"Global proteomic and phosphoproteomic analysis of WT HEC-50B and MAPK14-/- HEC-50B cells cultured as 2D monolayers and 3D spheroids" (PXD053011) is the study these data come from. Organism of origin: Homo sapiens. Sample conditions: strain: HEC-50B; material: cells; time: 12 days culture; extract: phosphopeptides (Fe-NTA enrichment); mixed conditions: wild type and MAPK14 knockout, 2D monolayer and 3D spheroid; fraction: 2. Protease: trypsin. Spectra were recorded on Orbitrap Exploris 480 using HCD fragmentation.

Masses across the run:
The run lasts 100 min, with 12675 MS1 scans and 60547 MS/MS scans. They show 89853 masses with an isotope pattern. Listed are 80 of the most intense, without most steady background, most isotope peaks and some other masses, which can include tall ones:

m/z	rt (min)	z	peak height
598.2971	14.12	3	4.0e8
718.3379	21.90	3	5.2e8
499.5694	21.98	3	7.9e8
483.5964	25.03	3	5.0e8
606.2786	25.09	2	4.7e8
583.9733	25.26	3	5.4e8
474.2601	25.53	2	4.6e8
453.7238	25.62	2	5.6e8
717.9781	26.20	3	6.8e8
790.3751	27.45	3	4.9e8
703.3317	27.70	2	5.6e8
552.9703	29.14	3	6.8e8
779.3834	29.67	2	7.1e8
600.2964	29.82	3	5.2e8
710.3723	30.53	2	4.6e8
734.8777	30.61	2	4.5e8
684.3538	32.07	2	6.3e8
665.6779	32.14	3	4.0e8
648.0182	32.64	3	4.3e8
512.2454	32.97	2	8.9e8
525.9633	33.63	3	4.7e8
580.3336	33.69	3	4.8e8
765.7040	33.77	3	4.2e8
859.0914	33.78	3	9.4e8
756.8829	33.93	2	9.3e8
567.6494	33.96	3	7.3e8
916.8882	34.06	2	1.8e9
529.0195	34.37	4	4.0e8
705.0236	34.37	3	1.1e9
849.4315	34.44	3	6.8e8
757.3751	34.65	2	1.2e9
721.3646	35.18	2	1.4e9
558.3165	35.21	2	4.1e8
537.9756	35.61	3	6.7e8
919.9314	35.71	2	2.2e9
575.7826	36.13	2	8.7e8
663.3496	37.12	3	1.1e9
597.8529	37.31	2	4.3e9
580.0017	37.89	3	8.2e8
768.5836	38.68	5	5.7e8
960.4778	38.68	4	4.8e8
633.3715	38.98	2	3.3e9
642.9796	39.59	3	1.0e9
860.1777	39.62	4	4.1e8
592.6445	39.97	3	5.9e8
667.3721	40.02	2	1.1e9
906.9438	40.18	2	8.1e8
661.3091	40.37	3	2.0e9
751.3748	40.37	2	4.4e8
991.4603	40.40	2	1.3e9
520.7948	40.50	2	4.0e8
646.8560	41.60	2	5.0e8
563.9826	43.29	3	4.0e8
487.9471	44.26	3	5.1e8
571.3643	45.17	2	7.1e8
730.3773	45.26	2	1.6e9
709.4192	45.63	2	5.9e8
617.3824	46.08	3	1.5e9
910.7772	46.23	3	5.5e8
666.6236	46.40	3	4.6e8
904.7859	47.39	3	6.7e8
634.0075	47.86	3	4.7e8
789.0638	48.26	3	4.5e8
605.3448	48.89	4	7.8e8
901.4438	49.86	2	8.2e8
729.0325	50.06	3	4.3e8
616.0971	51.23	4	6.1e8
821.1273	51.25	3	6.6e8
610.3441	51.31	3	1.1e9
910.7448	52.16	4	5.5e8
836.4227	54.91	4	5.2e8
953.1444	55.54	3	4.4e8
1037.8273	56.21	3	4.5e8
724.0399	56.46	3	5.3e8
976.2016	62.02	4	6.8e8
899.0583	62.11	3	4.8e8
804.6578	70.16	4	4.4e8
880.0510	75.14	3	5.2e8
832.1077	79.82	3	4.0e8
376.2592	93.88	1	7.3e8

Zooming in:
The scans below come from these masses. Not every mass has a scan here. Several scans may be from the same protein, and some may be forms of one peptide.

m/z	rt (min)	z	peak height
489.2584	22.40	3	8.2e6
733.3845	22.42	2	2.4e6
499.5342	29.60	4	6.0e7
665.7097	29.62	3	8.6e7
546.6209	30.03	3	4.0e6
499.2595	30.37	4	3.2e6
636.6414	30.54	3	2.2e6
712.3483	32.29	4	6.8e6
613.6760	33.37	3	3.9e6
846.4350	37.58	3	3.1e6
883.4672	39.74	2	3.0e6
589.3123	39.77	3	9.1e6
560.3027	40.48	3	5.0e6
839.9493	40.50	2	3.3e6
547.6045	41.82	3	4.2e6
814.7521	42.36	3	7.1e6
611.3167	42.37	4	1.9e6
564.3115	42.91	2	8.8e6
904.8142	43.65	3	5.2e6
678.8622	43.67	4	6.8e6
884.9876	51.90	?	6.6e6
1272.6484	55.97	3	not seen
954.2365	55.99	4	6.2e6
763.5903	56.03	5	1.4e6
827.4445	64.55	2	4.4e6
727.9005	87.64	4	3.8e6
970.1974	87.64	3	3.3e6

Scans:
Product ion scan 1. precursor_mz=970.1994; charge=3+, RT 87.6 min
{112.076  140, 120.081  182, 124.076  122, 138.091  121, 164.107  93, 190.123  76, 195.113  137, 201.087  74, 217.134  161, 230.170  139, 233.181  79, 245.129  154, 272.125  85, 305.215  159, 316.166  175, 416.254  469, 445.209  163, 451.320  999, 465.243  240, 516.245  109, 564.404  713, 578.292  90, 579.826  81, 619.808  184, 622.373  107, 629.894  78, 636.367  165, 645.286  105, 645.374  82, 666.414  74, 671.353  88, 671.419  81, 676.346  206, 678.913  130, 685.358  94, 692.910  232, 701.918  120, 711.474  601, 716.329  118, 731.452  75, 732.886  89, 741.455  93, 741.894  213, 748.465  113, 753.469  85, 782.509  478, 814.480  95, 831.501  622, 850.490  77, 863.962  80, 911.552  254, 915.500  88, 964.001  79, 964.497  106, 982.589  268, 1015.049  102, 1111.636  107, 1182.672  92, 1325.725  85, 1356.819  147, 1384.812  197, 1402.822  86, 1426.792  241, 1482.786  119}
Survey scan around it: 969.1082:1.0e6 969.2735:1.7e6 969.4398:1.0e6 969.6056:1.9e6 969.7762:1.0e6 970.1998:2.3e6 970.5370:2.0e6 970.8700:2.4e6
Marked peaks: y1 +K[TMTpro] at 451.320, y2 +L at 564.404, y3 +F at 711.474, y4 +A at 782.509, y5 +E at 911.552, y6 +A at 982.589, y7 +E at 1111.636, y8 +A at 1182.672, y10 +PF at 1426.792, b4 at 748.465, b5^2 +T[Phospho] at 465.243, b7^2 +PE at 578.292, b9^2 +TL at 685.358, b10 +L at 1482.786, b10^2 at 741.894, b12^2 +PF at 863.962, b14^2 +AE at 964.001, b5-H3PO4 at 831.501, b5-H3PO4^2 at 416.254, b8-H3PO4^2 at 579.826, b8-H2O^2 at 619.808, b9-H3PO4^2 at 636.367, b9-H2O^2 at 676.346, b10-H3PO4 at 1384.812, b10-H3PO4^2 at 692.910, b13-H3PO4^2 at 850.490, b16-H3PO4^2 at 1015.049, internal AE at 201.087, internal PF-CO at 217.134, internal PF at 245.129, internal AEA at 272.125, internal PFA at 316.166, internal PFAE at 445.209, internal PFAEA at 516.245, internal PFAEAE at 645.286, Imm-F at 120.081, intact tag at 305.215, b14^2 iso1 at 964.497
Best hit: [TMTpro]-SLSRT[Phospho]PETLLPFAEAEAFLK[TMTpro]
Estimated probability: 98%
Other possibilities: none in contention
Source protein: MAP7 domain-containing protein 1 (MAP7D1, Q3KQU3)

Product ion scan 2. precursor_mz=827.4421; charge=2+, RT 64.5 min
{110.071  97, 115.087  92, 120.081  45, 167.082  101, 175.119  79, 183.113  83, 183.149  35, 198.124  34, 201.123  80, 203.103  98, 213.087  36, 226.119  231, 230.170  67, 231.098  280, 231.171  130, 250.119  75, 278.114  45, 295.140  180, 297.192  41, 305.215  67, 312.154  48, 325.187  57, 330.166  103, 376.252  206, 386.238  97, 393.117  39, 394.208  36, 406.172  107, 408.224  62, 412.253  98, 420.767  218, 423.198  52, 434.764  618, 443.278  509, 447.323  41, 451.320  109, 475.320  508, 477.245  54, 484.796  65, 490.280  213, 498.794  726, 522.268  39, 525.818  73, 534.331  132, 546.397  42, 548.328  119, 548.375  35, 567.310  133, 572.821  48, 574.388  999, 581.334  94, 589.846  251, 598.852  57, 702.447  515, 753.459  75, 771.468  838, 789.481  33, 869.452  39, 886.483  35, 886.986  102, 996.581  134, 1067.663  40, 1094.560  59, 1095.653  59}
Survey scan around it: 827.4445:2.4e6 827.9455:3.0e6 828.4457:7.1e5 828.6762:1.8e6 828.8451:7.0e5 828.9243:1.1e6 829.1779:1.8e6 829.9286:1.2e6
Marked peaks: y2 +VL at 231.171, b1 +[TMTpro]-A at 376.252, b2 +V at 475.320, b3 +V at 574.388, b4 +Q at 702.447, b5 +S[Phospho] at 869.452, b7 +PQ at 1094.560, b5-H3PO4 at 771.468, b7-H3PO4 at 996.581, b8-H3PO4 at 1095.653, a2 at 447.323, a3 at 546.397, internal VTE-H2O at 312.154, internal PQV at 325.187, internal VTE at 330.166, internal QS[Phospho]P at 393.117, intact tag at 305.215
Best hit: [TMTpro]-AVVQS[Phospho]PQVTEVL
Estimated probability: 99%
Other possibilities: none in contention
Source protein: MAP7 domain-containing protein 1 (MAP7D1, Q3KQU3)

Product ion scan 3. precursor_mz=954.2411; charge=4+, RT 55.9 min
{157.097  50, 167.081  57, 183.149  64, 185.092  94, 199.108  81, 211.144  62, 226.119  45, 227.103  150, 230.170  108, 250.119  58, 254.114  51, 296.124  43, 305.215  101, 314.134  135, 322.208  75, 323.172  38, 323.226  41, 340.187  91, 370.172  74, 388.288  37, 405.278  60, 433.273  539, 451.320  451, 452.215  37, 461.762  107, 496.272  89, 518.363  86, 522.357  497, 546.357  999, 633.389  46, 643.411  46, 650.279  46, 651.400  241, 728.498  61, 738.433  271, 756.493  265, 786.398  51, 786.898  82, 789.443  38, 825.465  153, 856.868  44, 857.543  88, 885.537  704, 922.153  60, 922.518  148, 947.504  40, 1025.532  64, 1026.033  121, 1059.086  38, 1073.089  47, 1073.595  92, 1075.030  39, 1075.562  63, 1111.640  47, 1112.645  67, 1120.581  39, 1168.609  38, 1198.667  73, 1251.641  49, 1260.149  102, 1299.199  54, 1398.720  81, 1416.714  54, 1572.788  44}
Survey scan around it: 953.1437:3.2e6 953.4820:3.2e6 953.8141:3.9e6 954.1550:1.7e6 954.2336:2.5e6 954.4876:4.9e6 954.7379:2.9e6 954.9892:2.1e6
Marked peaks: y1 +K[TMTpro] at 451.320, y2 +A at 522.357, y3 +E at 651.400, y4 +S at 738.433, y5 +S at 825.465, y6 +P at 922.518, y6^2 at 461.762, b1 +[TMTpro]-Q at 433.273, b2 +L at 546.357, b3 +P at 643.411, b4 +L at 756.493, b5 +E at 885.537, b7 +PE at 1111.640, b8 +S at 1198.667, b18^2 at 1073.089, y3-H2O at 633.389, y7-H3PO4^2 at 496.272, y8-H3PO4 at 1120.581, y12-H3PO4^2 at 786.398, y17-H3PO4^2 at 1025.532, a1 at 405.278, a2 at 518.363, a4 at 728.498, a5 at 857.543, internal VG at 157.097, internal SP-H2O at 167.081, internal LP-CO at 183.149, internal SP at 185.092, internal EP-CO at 199.108, internal LP at 211.144, internal PQ at 226.119, internal EP at 227.103, internal PES-H2O at 296.124, internal PES at 314.134, internal PPQ at 323.172, internal PLE at 340.187, internal PSGQ at 370.172, internal PPQE at 452.215, intact tag at 305.215, y12-H3PO4^2 iso1 at 786.898, y17-H3PO4^2 iso1 at 1026.033, b18^2 iso1 at 1073.595
Best hit: [TMTpro]-QLPLEPESPSGQVGPRPAPPQEES[Phospho]PSSEAK[TMTpro]
Estimated probability: 90%
Other possibilities: none in contention
Source protein: MAP7 domain-containing protein 1 (MAP7D1, Q3KQU3)

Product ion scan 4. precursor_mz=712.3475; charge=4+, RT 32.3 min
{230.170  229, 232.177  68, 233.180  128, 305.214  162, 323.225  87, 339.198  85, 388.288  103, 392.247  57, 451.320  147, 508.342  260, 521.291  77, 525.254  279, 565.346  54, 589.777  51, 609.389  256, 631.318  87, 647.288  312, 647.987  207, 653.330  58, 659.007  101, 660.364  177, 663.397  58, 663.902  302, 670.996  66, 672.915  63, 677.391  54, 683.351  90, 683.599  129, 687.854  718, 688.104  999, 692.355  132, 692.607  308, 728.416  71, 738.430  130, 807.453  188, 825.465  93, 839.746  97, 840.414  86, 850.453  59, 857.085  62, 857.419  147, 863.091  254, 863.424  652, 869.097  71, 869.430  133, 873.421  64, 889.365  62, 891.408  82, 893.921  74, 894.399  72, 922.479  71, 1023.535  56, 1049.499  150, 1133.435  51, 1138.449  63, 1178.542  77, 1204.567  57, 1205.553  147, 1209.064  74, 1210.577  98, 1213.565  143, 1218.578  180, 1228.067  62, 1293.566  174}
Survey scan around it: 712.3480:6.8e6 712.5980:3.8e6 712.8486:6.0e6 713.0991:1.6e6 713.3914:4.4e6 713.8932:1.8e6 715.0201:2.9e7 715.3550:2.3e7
Marked peaks: y1 +K[TMTpro] at 451.320, y2 +G at 508.342, y3 +T at 609.389, y4 +E at 738.430, y15^2 at 1228.067, b1 +[TMTpro]-S at 392.247, b2 +E at 521.291, b3 +R at 677.391, b3^2 at 339.198, b6 +PC[Carbamidomethyl]D at 1049.499, b6^2 at 525.254, b7 +E at 1178.542, b7^2 at 589.777, b8 +D at 1293.566, b8^2 at 647.288, b11^3 +K[TMTpro]TD at 647.987, y5-H3PO4 at 807.453, y6-H3PO4 at 922.479, y7-H3PO4 at 1023.535, y8-H3PO4^2 at 728.416, y10-H3PO4^2 at 850.453, b3-NH3 at 660.364, p-H3PO4^4 at 687.854, intact tag at 305.214, p-H3PO4^4 iso1 at 688.104
Best hit: [TMTpro]-SERPC[Carbamidomethyl]DEDK[TMTpro]TDS[Phospho]ETGK[TMTpro]
Estimated probability: 80%
Other possibilities: [TMTpro]-SERPC[Carbamidomethyl]DEDK[TMTpro]T[Phospho]DSETGK[TMTpro] (prob. 15%)
Localization is not certain.
Source protein: Zinc finger protein 280C (ZNF280C, Q8ND82)

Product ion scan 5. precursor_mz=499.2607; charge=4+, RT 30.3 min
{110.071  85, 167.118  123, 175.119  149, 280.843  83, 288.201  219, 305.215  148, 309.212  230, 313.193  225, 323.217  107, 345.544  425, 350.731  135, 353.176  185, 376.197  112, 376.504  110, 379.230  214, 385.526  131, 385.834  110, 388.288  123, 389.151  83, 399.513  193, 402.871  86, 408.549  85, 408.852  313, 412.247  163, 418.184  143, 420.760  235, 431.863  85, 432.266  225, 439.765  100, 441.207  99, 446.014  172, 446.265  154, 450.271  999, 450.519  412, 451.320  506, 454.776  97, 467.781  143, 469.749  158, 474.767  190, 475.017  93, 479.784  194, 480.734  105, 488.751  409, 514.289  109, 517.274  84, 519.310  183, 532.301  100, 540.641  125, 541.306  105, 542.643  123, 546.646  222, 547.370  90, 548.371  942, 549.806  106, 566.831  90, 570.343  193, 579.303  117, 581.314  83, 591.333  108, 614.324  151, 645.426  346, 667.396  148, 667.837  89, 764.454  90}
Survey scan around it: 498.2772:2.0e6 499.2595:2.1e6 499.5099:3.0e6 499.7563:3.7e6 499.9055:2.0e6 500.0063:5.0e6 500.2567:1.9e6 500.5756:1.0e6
Marked peaks: y1 +K[TMTpro] at 451.320, y2 +P at 548.371, y3^2 +P at 323.217, b4 at 645.426, p-H3PO4^4 at 474.767, intact tag at 305.215, p-H3PO4^4 iso1 at 475.017
Best hit: [TMTpro]-LVGAT[Phospho]ATSS[Phospho]PPPK[TMTpro]
Estimated probability: 30%
Other possibilities: [TMTpro]-LVGATATS[Phospho]S[Phospho]PPPK[TMTpro] (prob. 20%); [TMTpro]-LVGAT[Phospho]ATS[Phospho]SPPPK[TMTpro] (prob. 15%); [TMTpro]-LVGATAT[Phospho]SS[Phospho]PPPK[TMTpro] (prob. 10%); other (prob. 25%)
Localization is not certain.
Source protein: UAP56-interacting factor (FYTTD1, Q96QD9), if the peptide is right

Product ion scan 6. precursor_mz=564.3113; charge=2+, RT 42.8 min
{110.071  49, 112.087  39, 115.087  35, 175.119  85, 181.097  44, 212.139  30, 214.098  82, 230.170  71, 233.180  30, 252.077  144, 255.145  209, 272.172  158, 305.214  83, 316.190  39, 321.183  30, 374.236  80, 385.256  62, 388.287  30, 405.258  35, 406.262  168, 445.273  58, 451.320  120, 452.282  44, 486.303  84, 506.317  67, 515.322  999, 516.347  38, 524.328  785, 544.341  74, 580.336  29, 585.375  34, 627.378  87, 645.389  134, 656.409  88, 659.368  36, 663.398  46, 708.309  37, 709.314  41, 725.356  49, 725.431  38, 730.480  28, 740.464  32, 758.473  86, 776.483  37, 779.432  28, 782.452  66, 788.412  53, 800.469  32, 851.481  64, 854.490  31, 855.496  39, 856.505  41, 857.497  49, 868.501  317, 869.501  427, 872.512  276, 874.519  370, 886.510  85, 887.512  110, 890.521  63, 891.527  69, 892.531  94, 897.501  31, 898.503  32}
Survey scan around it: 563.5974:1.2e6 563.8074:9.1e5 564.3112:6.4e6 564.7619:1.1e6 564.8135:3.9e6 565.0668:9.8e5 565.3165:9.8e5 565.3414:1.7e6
Marked peaks: y1 +R at 175.119, y2 +P at 272.172, y3 +L at 385.256, y4 +T at 486.303, y5 +V at 585.375, y6 +A at 656.409, y2-NH3 at 255.145, b2-H3PO4 at 445.273, b3-H3PO4 at 544.341, b4-H3PO4 at 645.389, b4-H2O at 725.356, b5-H3PO4 at 758.473, p-H3PO4^2 at 515.322, Imm-R-NH3 at 112.087, intact tag at 305.214
Best hit: [TMTpro]-S[Phospho]AVTLPR
Estimated probability: 99%
Other possibilities: none in contention
Source protein: MAP7 domain-containing protein 1 (MAP7D1, Q3KQU3)

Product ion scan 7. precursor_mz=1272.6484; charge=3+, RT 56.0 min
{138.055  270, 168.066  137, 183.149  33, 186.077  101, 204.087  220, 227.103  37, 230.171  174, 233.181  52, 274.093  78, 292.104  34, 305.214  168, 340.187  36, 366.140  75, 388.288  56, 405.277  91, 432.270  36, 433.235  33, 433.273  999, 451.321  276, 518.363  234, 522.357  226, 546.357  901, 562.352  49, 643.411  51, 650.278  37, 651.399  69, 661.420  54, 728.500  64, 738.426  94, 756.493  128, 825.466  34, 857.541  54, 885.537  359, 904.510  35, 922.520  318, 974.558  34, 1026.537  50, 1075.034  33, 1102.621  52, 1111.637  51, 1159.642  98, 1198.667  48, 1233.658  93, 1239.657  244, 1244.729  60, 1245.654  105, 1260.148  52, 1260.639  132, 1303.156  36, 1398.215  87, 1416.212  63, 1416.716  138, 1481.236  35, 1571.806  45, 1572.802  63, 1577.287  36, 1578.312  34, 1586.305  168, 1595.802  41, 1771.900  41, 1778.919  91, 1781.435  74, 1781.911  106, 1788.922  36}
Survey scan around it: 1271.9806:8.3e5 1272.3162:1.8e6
Marked peaks: y1 +K[TMTpro] at 451.321, y2 +A at 522.357, y3 +E at 651.399, y4 +S at 738.426, y5 +S at 825.466, y6 +P at 922.520, b1 +[TMTpro]-Q at 433.273, b2 +L at 546.357, b3 +P at 643.411, b4 +L at 756.493, b5 +E at 885.537, b7 +PE at 1111.637, b8 +S at 1198.667, y6-H2O at 904.510, y23-H3PO4^2 at 1303.156, y25-H3PO4^2 at 1416.212, a1 at 405.277, a2 at 518.363, a4 at 728.500, a5 at 857.541, internal EP at 227.103, internal PLE at 340.187, intact tag at 305.214, y25-H3PO4^2 iso1 at 1416.716
Best hit: [TMTpro]-QLPLEPESPSGQVGPRPAPPQEES[Phospho]PSSEAK[TMTpro] as its M+2 isotope
Estimated probability: 85%
Other possibilities: other (prob. 15%)
Source protein: MAP7 domain-containing protein 1 (MAP7D1, Q3KQU3)

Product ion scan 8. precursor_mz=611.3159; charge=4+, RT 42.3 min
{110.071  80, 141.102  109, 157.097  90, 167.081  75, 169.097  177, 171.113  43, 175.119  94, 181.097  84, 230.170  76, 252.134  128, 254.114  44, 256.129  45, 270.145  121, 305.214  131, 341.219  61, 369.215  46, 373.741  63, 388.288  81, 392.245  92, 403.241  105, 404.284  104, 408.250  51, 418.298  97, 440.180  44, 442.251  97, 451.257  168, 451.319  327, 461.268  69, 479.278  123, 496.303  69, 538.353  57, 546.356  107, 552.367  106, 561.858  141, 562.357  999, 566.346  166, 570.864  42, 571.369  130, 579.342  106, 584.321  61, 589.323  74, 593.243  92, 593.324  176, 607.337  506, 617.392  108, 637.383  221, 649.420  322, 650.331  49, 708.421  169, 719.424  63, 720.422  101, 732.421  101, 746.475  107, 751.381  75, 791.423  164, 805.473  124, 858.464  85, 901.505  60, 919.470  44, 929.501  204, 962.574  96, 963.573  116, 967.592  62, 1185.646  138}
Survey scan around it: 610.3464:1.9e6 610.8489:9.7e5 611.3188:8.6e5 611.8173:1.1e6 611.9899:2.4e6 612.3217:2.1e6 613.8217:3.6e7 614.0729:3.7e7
Marked peaks: y1 +K[TMTpro] at 451.319, y2 +T at 552.367, y3 +P at 649.420, y4 +P at 746.475, y4^2 at 373.741, b1 +[TMTpro]-S at 392.245, b2 +S at 479.278, b3 +Q at 607.337, b5 +PS at 791.423, y5-H3PO4^2 at 408.250, y9-H3PO4 at 1185.646, y9-H3PO4^2 at 593.324, b2-H2O at 461.268, b3-H2O at 589.323, a3 at 579.342, internal PTA-H2O at 252.134, internal PAS at 256.129, internal PTA at 270.145, internal PTAV at 369.215, intact tag at 305.214
Best hit: [TMTpro]-SSQPSPTAVPASDS[Phospho]PPTK[TMTpro]
Estimated probability: 95%
Other possibilities: [TMTpro]-SSQPSPTAVPAS[Phospho]DSPPTK[TMTpro] (prob. 5%)
Localization is not certain.
Source protein: MAP7 domain-containing protein 1 (MAP7D1, Q3KQU3)

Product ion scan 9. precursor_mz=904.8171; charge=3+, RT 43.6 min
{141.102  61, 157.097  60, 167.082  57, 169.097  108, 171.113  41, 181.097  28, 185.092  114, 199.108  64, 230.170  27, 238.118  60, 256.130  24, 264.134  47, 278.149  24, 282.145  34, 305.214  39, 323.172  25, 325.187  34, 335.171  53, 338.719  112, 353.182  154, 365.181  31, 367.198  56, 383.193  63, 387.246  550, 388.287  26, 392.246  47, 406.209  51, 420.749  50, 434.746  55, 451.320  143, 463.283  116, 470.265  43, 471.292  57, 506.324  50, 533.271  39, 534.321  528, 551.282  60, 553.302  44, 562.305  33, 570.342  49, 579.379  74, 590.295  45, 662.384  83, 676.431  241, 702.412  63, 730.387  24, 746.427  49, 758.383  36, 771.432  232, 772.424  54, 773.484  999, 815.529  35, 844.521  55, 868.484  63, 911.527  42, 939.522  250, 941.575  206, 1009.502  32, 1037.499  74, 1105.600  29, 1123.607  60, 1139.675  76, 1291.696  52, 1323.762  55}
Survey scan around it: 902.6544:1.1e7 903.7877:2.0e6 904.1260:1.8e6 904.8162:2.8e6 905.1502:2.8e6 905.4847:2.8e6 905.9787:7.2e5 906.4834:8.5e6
Marked peaks: y1 +K[TMTpro] at 451.320, y2 +Q at 579.379, y3 +P at 676.431, y3^2 at 338.719, y4 +P at 773.484, y4^2 at 387.246, y5 +A at 844.521, y6 +P at 941.575, y6^2 at 471.292, y8 +PT at 1139.675, y8^2 at 570.342, y10 +PS at 1323.762, y10^2 at 662.384, y12^2 +PA at 746.427, b1 +[TMTpro]-S at 392.246, b2 +A at 463.283, b3 +A at 534.321, b5 +PA at 702.412, b8 +S[Phospho]PA at 1037.499, b6-H3PO4 at 771.432, b7-H3PO4 at 868.484, b8-H3PO4 at 939.522, b10-H3PO4 at 1123.607, b12-H3PO4 at 1291.696, a3 at 506.324, a8 at 1009.502, internal AP-CO at 141.102, internal PS-CO at 157.097, internal PS-H2O at 167.082, internal AP at 169.097, internal PT-CO at 171.113, internal PT-H2O at 181.097, internal PS at 185.092, internal PT at 199.108, internal APS-H2O at 238.118, internal APS at 256.130, internal PSP-H2O at 264.134, internal PSP at 282.145, internal PPQ at 323.172, internal PAPS at 353.182, internal PTPA at 367.198, internal PSPT at 383.193, internal PAPSPT at 551.282, intact tag at 305.214
Best hit: [TMTpro]-SAAPAS[Phospho]PAPSPAPSPTPAPPQK[TMTpro]
Estimated probability: 99%
Other possibilities: none in contention
Source protein: MAP7 domain-containing protein 1 (MAP7D1, Q3KQU3)

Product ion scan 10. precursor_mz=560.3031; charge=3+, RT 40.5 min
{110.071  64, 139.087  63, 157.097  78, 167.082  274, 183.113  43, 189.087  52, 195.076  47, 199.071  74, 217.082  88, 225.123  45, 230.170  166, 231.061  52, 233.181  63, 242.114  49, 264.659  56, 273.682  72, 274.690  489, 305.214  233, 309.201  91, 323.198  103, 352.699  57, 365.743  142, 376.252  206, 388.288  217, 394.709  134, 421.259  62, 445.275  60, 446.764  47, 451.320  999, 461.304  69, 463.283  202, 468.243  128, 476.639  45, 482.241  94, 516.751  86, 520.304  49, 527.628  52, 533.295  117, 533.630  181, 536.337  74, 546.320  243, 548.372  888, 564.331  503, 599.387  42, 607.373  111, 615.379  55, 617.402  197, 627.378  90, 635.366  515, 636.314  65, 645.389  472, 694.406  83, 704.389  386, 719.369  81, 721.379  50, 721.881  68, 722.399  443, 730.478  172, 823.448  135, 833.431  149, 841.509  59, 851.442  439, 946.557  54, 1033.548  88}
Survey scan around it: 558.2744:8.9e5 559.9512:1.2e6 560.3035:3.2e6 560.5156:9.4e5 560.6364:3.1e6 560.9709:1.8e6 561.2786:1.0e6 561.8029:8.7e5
Marked peaks: y1 +K[TMTpro] at 451.320, y2 +P at 548.372, y2^2 at 274.690, b1 +[TMTpro]-A at 376.252, b2 +S at 463.283, b3 +T at 564.331, b4 +A at 635.366, b5 +S at 722.399, b6 +E at 851.442, y3-H3PO4^2 at 309.201, y4-H3PO4 at 730.478, y4-H3PO4^2 at 365.743, y6-H3PO4 at 946.557, b2-H2O at 445.275, b3-H2O at 546.320, b5-H2O at 704.389, b6-H2O at 833.431, b8-H3PO4 at 1033.548, a3 at 536.337, a4 at 607.373, a5 at 694.406, a6 at 823.448, internal ST at 189.087, internal SE-H2O at 199.071, internal SE at 217.082, intact tag at 305.214
Best hit: [TMTpro]-ASTASELS[Phospho]PK[TMTpro]
Estimated probability: 99%
Other possibilities: none in contention
Source protein: MAP7 domain-containing protein 1 (MAP7D1, Q3KQU3)

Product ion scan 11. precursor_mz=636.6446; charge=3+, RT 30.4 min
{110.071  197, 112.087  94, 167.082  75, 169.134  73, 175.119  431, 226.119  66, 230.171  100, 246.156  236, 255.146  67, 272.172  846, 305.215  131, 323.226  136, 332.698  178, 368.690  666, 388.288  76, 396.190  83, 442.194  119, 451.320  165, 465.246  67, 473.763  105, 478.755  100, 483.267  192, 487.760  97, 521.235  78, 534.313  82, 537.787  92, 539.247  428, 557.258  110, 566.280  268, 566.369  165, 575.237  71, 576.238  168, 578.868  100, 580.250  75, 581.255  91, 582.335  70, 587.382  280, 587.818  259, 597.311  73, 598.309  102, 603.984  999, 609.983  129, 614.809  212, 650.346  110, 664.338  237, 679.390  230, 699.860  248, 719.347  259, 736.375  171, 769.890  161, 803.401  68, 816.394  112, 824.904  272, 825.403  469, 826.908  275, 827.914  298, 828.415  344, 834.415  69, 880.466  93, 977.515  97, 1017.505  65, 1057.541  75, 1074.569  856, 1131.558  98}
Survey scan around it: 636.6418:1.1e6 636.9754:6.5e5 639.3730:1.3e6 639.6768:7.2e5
Marked peaks: y1 +R at 175.119, y2 +P at 272.172, b1 +[TMTpro]-C[Carbamidomethyl] at 465.246, b3 +RD at 736.375, b3^2 at 368.690, b6 +PPS at 1017.505, b7 +N at 1131.558, b7^2 at 566.280, b8^2 +P at 614.809, b9^2 +V at 664.338, b10^2 +A at 699.860, y2-NH3 at 255.146, y5-H3PO4 at 483.267, y6-H3PO4 at 582.335, y7-H3PO4 at 679.390, y9-H3PO4 at 880.466, y10-H3PO4 at 977.515, y11-H3PO4 at 1074.569, y11-H3PO4^2 at 537.787, b3-NH3 at 719.347, b4-NH3 at 816.394, b12-H3PO4^2 at 769.890, p-H3PO4^3 at 603.984, internal PPSN at 396.190, Imm-R-NH3 at 112.087, intact tag at 305.215
Best hit: [TMTpro]-C[Carbamidomethyl]RDPPSNPVAAS[Phospho]PR
Estimated probability: 99%
Other possibilities: none in contention
Source protein: Zinc finger protein 280C (ZNF280C, Q8ND82)

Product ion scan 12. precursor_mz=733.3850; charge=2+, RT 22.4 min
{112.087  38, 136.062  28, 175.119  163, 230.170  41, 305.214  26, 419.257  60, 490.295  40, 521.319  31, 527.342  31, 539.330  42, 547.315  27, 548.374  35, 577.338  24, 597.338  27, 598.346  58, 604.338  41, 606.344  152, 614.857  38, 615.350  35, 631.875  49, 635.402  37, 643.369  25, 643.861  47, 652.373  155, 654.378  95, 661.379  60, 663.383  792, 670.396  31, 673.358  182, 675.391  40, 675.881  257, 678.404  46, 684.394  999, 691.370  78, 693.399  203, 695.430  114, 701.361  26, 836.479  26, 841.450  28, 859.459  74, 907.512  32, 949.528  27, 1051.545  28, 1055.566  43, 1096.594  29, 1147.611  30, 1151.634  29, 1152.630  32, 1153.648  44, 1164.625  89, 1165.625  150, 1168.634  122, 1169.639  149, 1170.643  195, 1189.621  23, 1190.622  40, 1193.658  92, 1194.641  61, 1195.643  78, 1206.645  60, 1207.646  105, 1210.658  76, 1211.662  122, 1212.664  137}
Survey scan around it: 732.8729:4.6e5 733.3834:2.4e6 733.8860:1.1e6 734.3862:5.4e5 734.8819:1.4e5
Marked peaks: y1 +R at 175.119, y4 +PVR at 527.342, y6 +PA at 695.430, b1 +[TMTpro]-N at 419.257, b2 +A at 490.295, b3 +G at 547.315, b4 +G at 604.338, y6-NH3 at 678.404, y10-H3PO4 at 949.528, b5-H3PO4 at 673.358, b7-H3PO4 at 841.450, b10-H3PO4^2 at 597.338, p-H3PO4^2 at 684.394, internal PAPVR at 521.319, Imm-R-NH3 at 112.087, intact tag at 305.214
Best hit: [TMTpro]-NAGGS[Phospho]PAPVRR
Estimated probability: 99%
Other possibilities: none in contention
Source protein: MAP7 domain-containing protein 1 (MAP7D1, Q3KQU3)

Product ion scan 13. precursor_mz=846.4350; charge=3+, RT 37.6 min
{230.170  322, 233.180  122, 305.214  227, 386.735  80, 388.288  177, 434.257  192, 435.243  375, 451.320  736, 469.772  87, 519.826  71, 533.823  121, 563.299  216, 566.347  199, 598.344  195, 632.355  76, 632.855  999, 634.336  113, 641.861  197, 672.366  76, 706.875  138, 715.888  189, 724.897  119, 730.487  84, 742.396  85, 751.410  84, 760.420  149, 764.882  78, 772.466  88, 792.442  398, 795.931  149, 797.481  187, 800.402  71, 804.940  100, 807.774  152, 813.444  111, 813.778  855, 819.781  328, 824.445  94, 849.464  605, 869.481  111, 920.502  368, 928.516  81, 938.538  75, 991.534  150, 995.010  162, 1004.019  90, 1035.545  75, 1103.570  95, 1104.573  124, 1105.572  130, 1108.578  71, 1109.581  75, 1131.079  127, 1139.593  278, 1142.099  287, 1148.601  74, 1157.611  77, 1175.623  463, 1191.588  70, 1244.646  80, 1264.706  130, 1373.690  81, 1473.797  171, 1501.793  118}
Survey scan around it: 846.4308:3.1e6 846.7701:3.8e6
Marked peaks: y1 +K[TMTpro] at 451.320, y2 +D at 566.347, y4 +PE at 792.442, y5 +G at 849.464, y6 +A at 920.502, y7 +A at 991.534, y9 +PS at 1175.623, b1 +[TMTpro]-E at 434.257, b2 +E at 563.299, b3 +A at 634.336, b4^2 +K[TMTpro] at 533.823, b5^2 +E at 598.344, y9-H2O at 1157.611, y10-H3PO4 at 1244.646, y11-H3PO4 at 1373.690, b6-H3PO4 at 1264.706, b6-H3PO4^2 at 632.855, b8-H3PO4^2 at 724.897, b8-H2O^2 at 764.882, b9-H3PO4^2 at 760.420, b9-H2O^2 at 800.402, b10-H3PO4^2 at 795.931, b11-H3PO4^2 at 824.445, b14-H3PO4^2 at 995.010, p-H3PO4^3 at 813.778, intact tag at 305.214
Best hit: [TMTpro]-EEAK[TMTpro]ES[Phospho]PSAAGPEDK[TMTpro]
Estimated probability: 98%
Other possibilities: none in contention
Source protein: MAP7 domain-containing protein 1 (MAP7D1, Q3KQU3)

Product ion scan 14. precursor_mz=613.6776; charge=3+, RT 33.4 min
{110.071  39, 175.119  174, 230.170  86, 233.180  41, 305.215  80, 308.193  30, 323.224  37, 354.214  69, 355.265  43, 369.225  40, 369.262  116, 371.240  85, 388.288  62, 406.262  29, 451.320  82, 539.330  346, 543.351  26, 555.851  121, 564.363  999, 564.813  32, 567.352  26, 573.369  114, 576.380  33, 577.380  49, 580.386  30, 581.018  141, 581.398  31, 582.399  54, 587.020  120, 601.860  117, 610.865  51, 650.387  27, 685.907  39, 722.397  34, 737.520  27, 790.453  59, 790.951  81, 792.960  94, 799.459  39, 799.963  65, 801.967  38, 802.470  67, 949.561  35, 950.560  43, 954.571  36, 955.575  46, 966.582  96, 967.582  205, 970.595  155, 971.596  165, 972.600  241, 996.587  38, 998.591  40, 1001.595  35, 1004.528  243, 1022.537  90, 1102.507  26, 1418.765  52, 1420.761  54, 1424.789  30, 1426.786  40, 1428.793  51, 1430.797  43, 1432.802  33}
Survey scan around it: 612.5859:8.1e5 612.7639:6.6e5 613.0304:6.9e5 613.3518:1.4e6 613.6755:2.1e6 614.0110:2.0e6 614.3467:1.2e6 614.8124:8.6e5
Marked peaks: y1 +R at 175.119, y3 +PV at 371.240, y5 +PA at 539.330, y11 at 1102.507, b1 +[TMTpro]-K[TMTpro] at 737.520, b1^2 at 369.262, b6^2 at 567.352, y3-NH3 at 354.214, y8-H3PO4 at 722.397, y11-H3PO4 at 1004.528, b7-H3PO4^2 at 601.860, b8-H3PO4^2 at 650.387, b9-H3PO4^2 at 685.907, p-H3PO4^3 at 581.018, intact tag at 305.215
Best hit: [TMTpro]-K[TMTpro]PNAGGS[Phospho]PAPVR
Estimated probability: 99%
Other possibilities: none in contention
Source protein: MAP7 domain-containing protein 1 (MAP7D1, Q3KQU3)

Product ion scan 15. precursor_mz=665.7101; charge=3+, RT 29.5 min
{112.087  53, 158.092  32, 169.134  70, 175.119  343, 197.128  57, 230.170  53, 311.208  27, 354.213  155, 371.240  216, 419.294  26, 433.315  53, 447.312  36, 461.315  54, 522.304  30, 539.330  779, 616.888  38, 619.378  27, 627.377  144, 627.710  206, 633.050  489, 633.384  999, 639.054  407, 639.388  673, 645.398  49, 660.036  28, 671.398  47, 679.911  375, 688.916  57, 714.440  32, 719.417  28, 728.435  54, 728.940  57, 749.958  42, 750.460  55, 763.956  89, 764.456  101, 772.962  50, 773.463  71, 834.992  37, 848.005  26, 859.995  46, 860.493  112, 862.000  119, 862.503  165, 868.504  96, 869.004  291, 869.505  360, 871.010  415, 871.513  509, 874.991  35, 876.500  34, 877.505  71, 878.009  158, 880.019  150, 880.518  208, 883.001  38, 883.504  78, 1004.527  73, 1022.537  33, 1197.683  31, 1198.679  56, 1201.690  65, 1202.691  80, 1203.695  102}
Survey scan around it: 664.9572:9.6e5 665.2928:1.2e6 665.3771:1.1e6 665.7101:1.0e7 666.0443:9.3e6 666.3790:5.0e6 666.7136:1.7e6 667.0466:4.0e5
Against scan 14, this peptide measures about 156.10 Da heavier. Shared peaks include scan 14's y1, y3 and y5. Shifted by that mass, divided by the ion's charge: that scan's b1^2 to 447.312 (b2^2 here), b6^2 to 645.398 (b7^2 here).
Marked peaks: y1 +R at 175.119, y3 +PV at 371.240, y5 +PA at 539.330, b1 +[TMTpro]-R at 461.315, b2^2 +K[TMTpro] at 447.312, b6^2 at 616.888, b7^2 +G at 645.398, y1-NH3 at 158.092, y3-NH3 at 354.213, y5-NH3 at 522.304, y11-H3PO4 at 1004.527, b8-H3PO4^2 at 679.911, b9-H3PO4^2 at 728.435, b10-H3PO4^2 at 763.956, p-H3PO4^3 at 633.050, p-NH3^3 at 660.036, Imm-R-NH3 at 112.087, p-H3PO4^3 iso1 at 633.384, b9-H3PO4^2 iso1 at 728.940, b10-H3PO4^2 iso1 at 764.456
Best hit: [TMTpro]-RK[TMTpro]PNAGGS[Phospho]PAPVR
Estimated probability: 99%
Other possibilities: none in contention
Source protein: MAP7 domain-containing protein 1 (MAP7D1, Q3KQU3)

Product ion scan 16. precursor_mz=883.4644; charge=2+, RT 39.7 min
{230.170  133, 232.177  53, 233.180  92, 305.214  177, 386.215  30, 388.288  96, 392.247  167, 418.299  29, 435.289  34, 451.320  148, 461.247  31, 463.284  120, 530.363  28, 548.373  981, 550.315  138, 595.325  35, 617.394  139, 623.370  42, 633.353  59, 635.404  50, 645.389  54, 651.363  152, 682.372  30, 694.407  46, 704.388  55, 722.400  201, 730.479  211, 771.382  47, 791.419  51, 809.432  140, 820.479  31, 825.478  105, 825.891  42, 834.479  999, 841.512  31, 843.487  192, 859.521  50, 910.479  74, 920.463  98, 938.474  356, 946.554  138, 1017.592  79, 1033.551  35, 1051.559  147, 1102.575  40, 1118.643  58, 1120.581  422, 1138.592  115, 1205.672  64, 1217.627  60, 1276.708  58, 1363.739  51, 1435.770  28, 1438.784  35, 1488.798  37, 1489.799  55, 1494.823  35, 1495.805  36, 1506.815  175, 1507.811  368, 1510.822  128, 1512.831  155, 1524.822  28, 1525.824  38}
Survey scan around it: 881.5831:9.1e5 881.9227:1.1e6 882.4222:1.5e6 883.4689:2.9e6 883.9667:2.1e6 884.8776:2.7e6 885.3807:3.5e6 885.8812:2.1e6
Compared with scan 10, this peptide measures about 87.03 Da heavier. Shared peaks include scan 10's y1 and y2. Moved by the same mass: scan 10's b1 to 463.284 (b2 here), b2 to 550.315 (b3 here), b3 to 651.363 (b4 here), b4 to 722.400 (b5 here), b5 to 809.432 (b6 here).
Marked peaks: y1 +K[TMTpro] at 451.320, y2 +P at 548.373, b1 +[TMTpro]-S at 392.247, b2 +A at 463.284, b3 +S at 550.315, b4 +T at 651.363, b5 +A at 722.400, b6 +S at 809.432, b7 +E at 938.474, b8 +L at 1051.559, y2-H2O at 530.363, y3-H3PO4 at 617.394, y4-H3PO4 at 730.479, y5-H3PO4 at 859.521, y6-H3PO4 at 946.554, y7-H3PO4 at 1017.592, y8-H3PO4 at 1118.643, y9-H3PO4 at 1205.672, y10-H3PO4 at 1276.708, b4-H2O at 633.353, b5-H2O at 704.388, b6-H2O at 791.419, b7-H2O at 920.463, b8-H2O at 1033.551, b9-H3PO4 at 1120.581, b10-H3PO4 at 1217.627, a2 at 435.289, a4 at 623.370, a5 at 694.407, a7 at 910.479, p-H3PO4^2 at 834.479, intact tag at 305.214
Best hit: [TMTpro]-SASTASELS[Phospho]PK[TMTpro]
Estimated probability: 99%
Other possibilities: none in contention
Source protein: MAP7 domain-containing protein 1 (MAP7D1, Q3KQU3)

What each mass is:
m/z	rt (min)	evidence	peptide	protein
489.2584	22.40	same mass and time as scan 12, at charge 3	[TMTpro]-NAGGS[Phospho]PAPVRR	MAP7D1
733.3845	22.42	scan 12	[TMTpro]-NAGGS[Phospho]PAPVRR	MAP7D1
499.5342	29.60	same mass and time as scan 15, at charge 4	[TMTpro]-RK[TMTpro]PNAGGS[Phospho]PAPVR	MAP7D1
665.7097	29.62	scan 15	[TMTpro]-RK[TMTpro]PNAGGS[Phospho]PAPVR	MAP7D1
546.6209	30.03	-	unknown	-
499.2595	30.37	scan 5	[TMTpro]-LVGAT[Phospho]ATSS[Phospho]PPPK[TMTpro] (only a guess)	FYTTD1, if the peptide is right
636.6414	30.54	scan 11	[TMTpro]-C[Carbamidomethyl]RDPPSNPVAAS[Phospho]PR	ZNF280C
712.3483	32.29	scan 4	[TMTpro]-SERPC[Carbamidomethyl]DEDK[TMTpro]TDS[Phospho]ETGK[TMTpro] (site uncertain)	ZNF280C
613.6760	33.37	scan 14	[TMTpro]-K[TMTpro]PNAGGS[Phospho]PAPVR	MAP7D1
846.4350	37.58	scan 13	[TMTpro]-EEAK[TMTpro]ES[Phospho]PSAAGPEDK[TMTpro]	MAP7D1
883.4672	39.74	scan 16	[TMTpro]-SASTASELS[Phospho]PK[TMTpro]	MAP7D1
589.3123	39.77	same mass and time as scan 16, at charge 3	[TMTpro]-SASTASELS[Phospho]PK[TMTpro]	MAP7D1
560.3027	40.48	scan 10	[TMTpro]-ASTASELS[Phospho]PK[TMTpro]	MAP7D1
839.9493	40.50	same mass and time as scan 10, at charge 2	[TMTpro]-ASTASELS[Phospho]PK[TMTpro]	MAP7D1
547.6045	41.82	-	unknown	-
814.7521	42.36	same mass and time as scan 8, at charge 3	[TMTpro]-SSQPSPTAVPASDS[Phospho]PPTK[TMTpro] (site uncertain)	MAP7D1
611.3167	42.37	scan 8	[TMTpro]-SSQPSPTAVPASDS[Phospho]PPTK[TMTpro] (site uncertain)	MAP7D1
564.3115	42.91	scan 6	[TMTpro]-S[Phospho]AVTLPR	MAP7D1
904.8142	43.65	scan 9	[TMTpro]-SAAPAS[Phospho]PAPSPAPSPTPAPPQK[TMTpro]	MAP7D1
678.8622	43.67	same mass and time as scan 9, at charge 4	[TMTpro]-SAAPAS[Phospho]PAPSPAPSPTPAPPQK[TMTpro]	MAP7D1
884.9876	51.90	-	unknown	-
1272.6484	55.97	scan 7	[TMTpro]-QLPLEPESPSGQVGPRPAPPQEES[Phospho]PSSEAK[TMTpro] as its M+2 isotope	MAP7D1
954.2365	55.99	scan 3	[TMTpro]-QLPLEPESPSGQVGPRPAPPQEES[Phospho]PSSEAK[TMTpro]	MAP7D1
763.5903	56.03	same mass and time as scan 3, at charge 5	[TMTpro]-QLPLEPESPSGQVGPRPAPPQEES[Phospho]PSSEAK[TMTpro]	MAP7D1
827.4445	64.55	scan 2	[TMTpro]-AVVQS[Phospho]PQVTEVL	MAP7D1
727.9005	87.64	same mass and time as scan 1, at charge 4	[TMTpro]-SLSRT[Phospho]PETLLPFAEAEAFLK[TMTpro]	MAP7D1
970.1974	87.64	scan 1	[TMTpro]-SLSRT[Phospho]PETLLPFAEAEAFLK[TMTpro]	MAP7D1

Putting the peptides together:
- Scans 1, 2, 3, 6, 7, 8, 9, 10, 12, 13, 14, 15 and 16: 12 peptides of MAP7 domain-containing protein 1 (MAP7D1, Q3KQU3). These scans cover residues 63-92, 112-129, 313-319, 392-405, 452-462, 512-526, 539-560, 809-828 and 830-841 of its 841 residues.
- Scans 4 and 11: 2 peptides of Zinc finger protein 280C (ZNF280C, Q8ND82). These scans cover residues 94-107 and 274-289 of its 737 residues.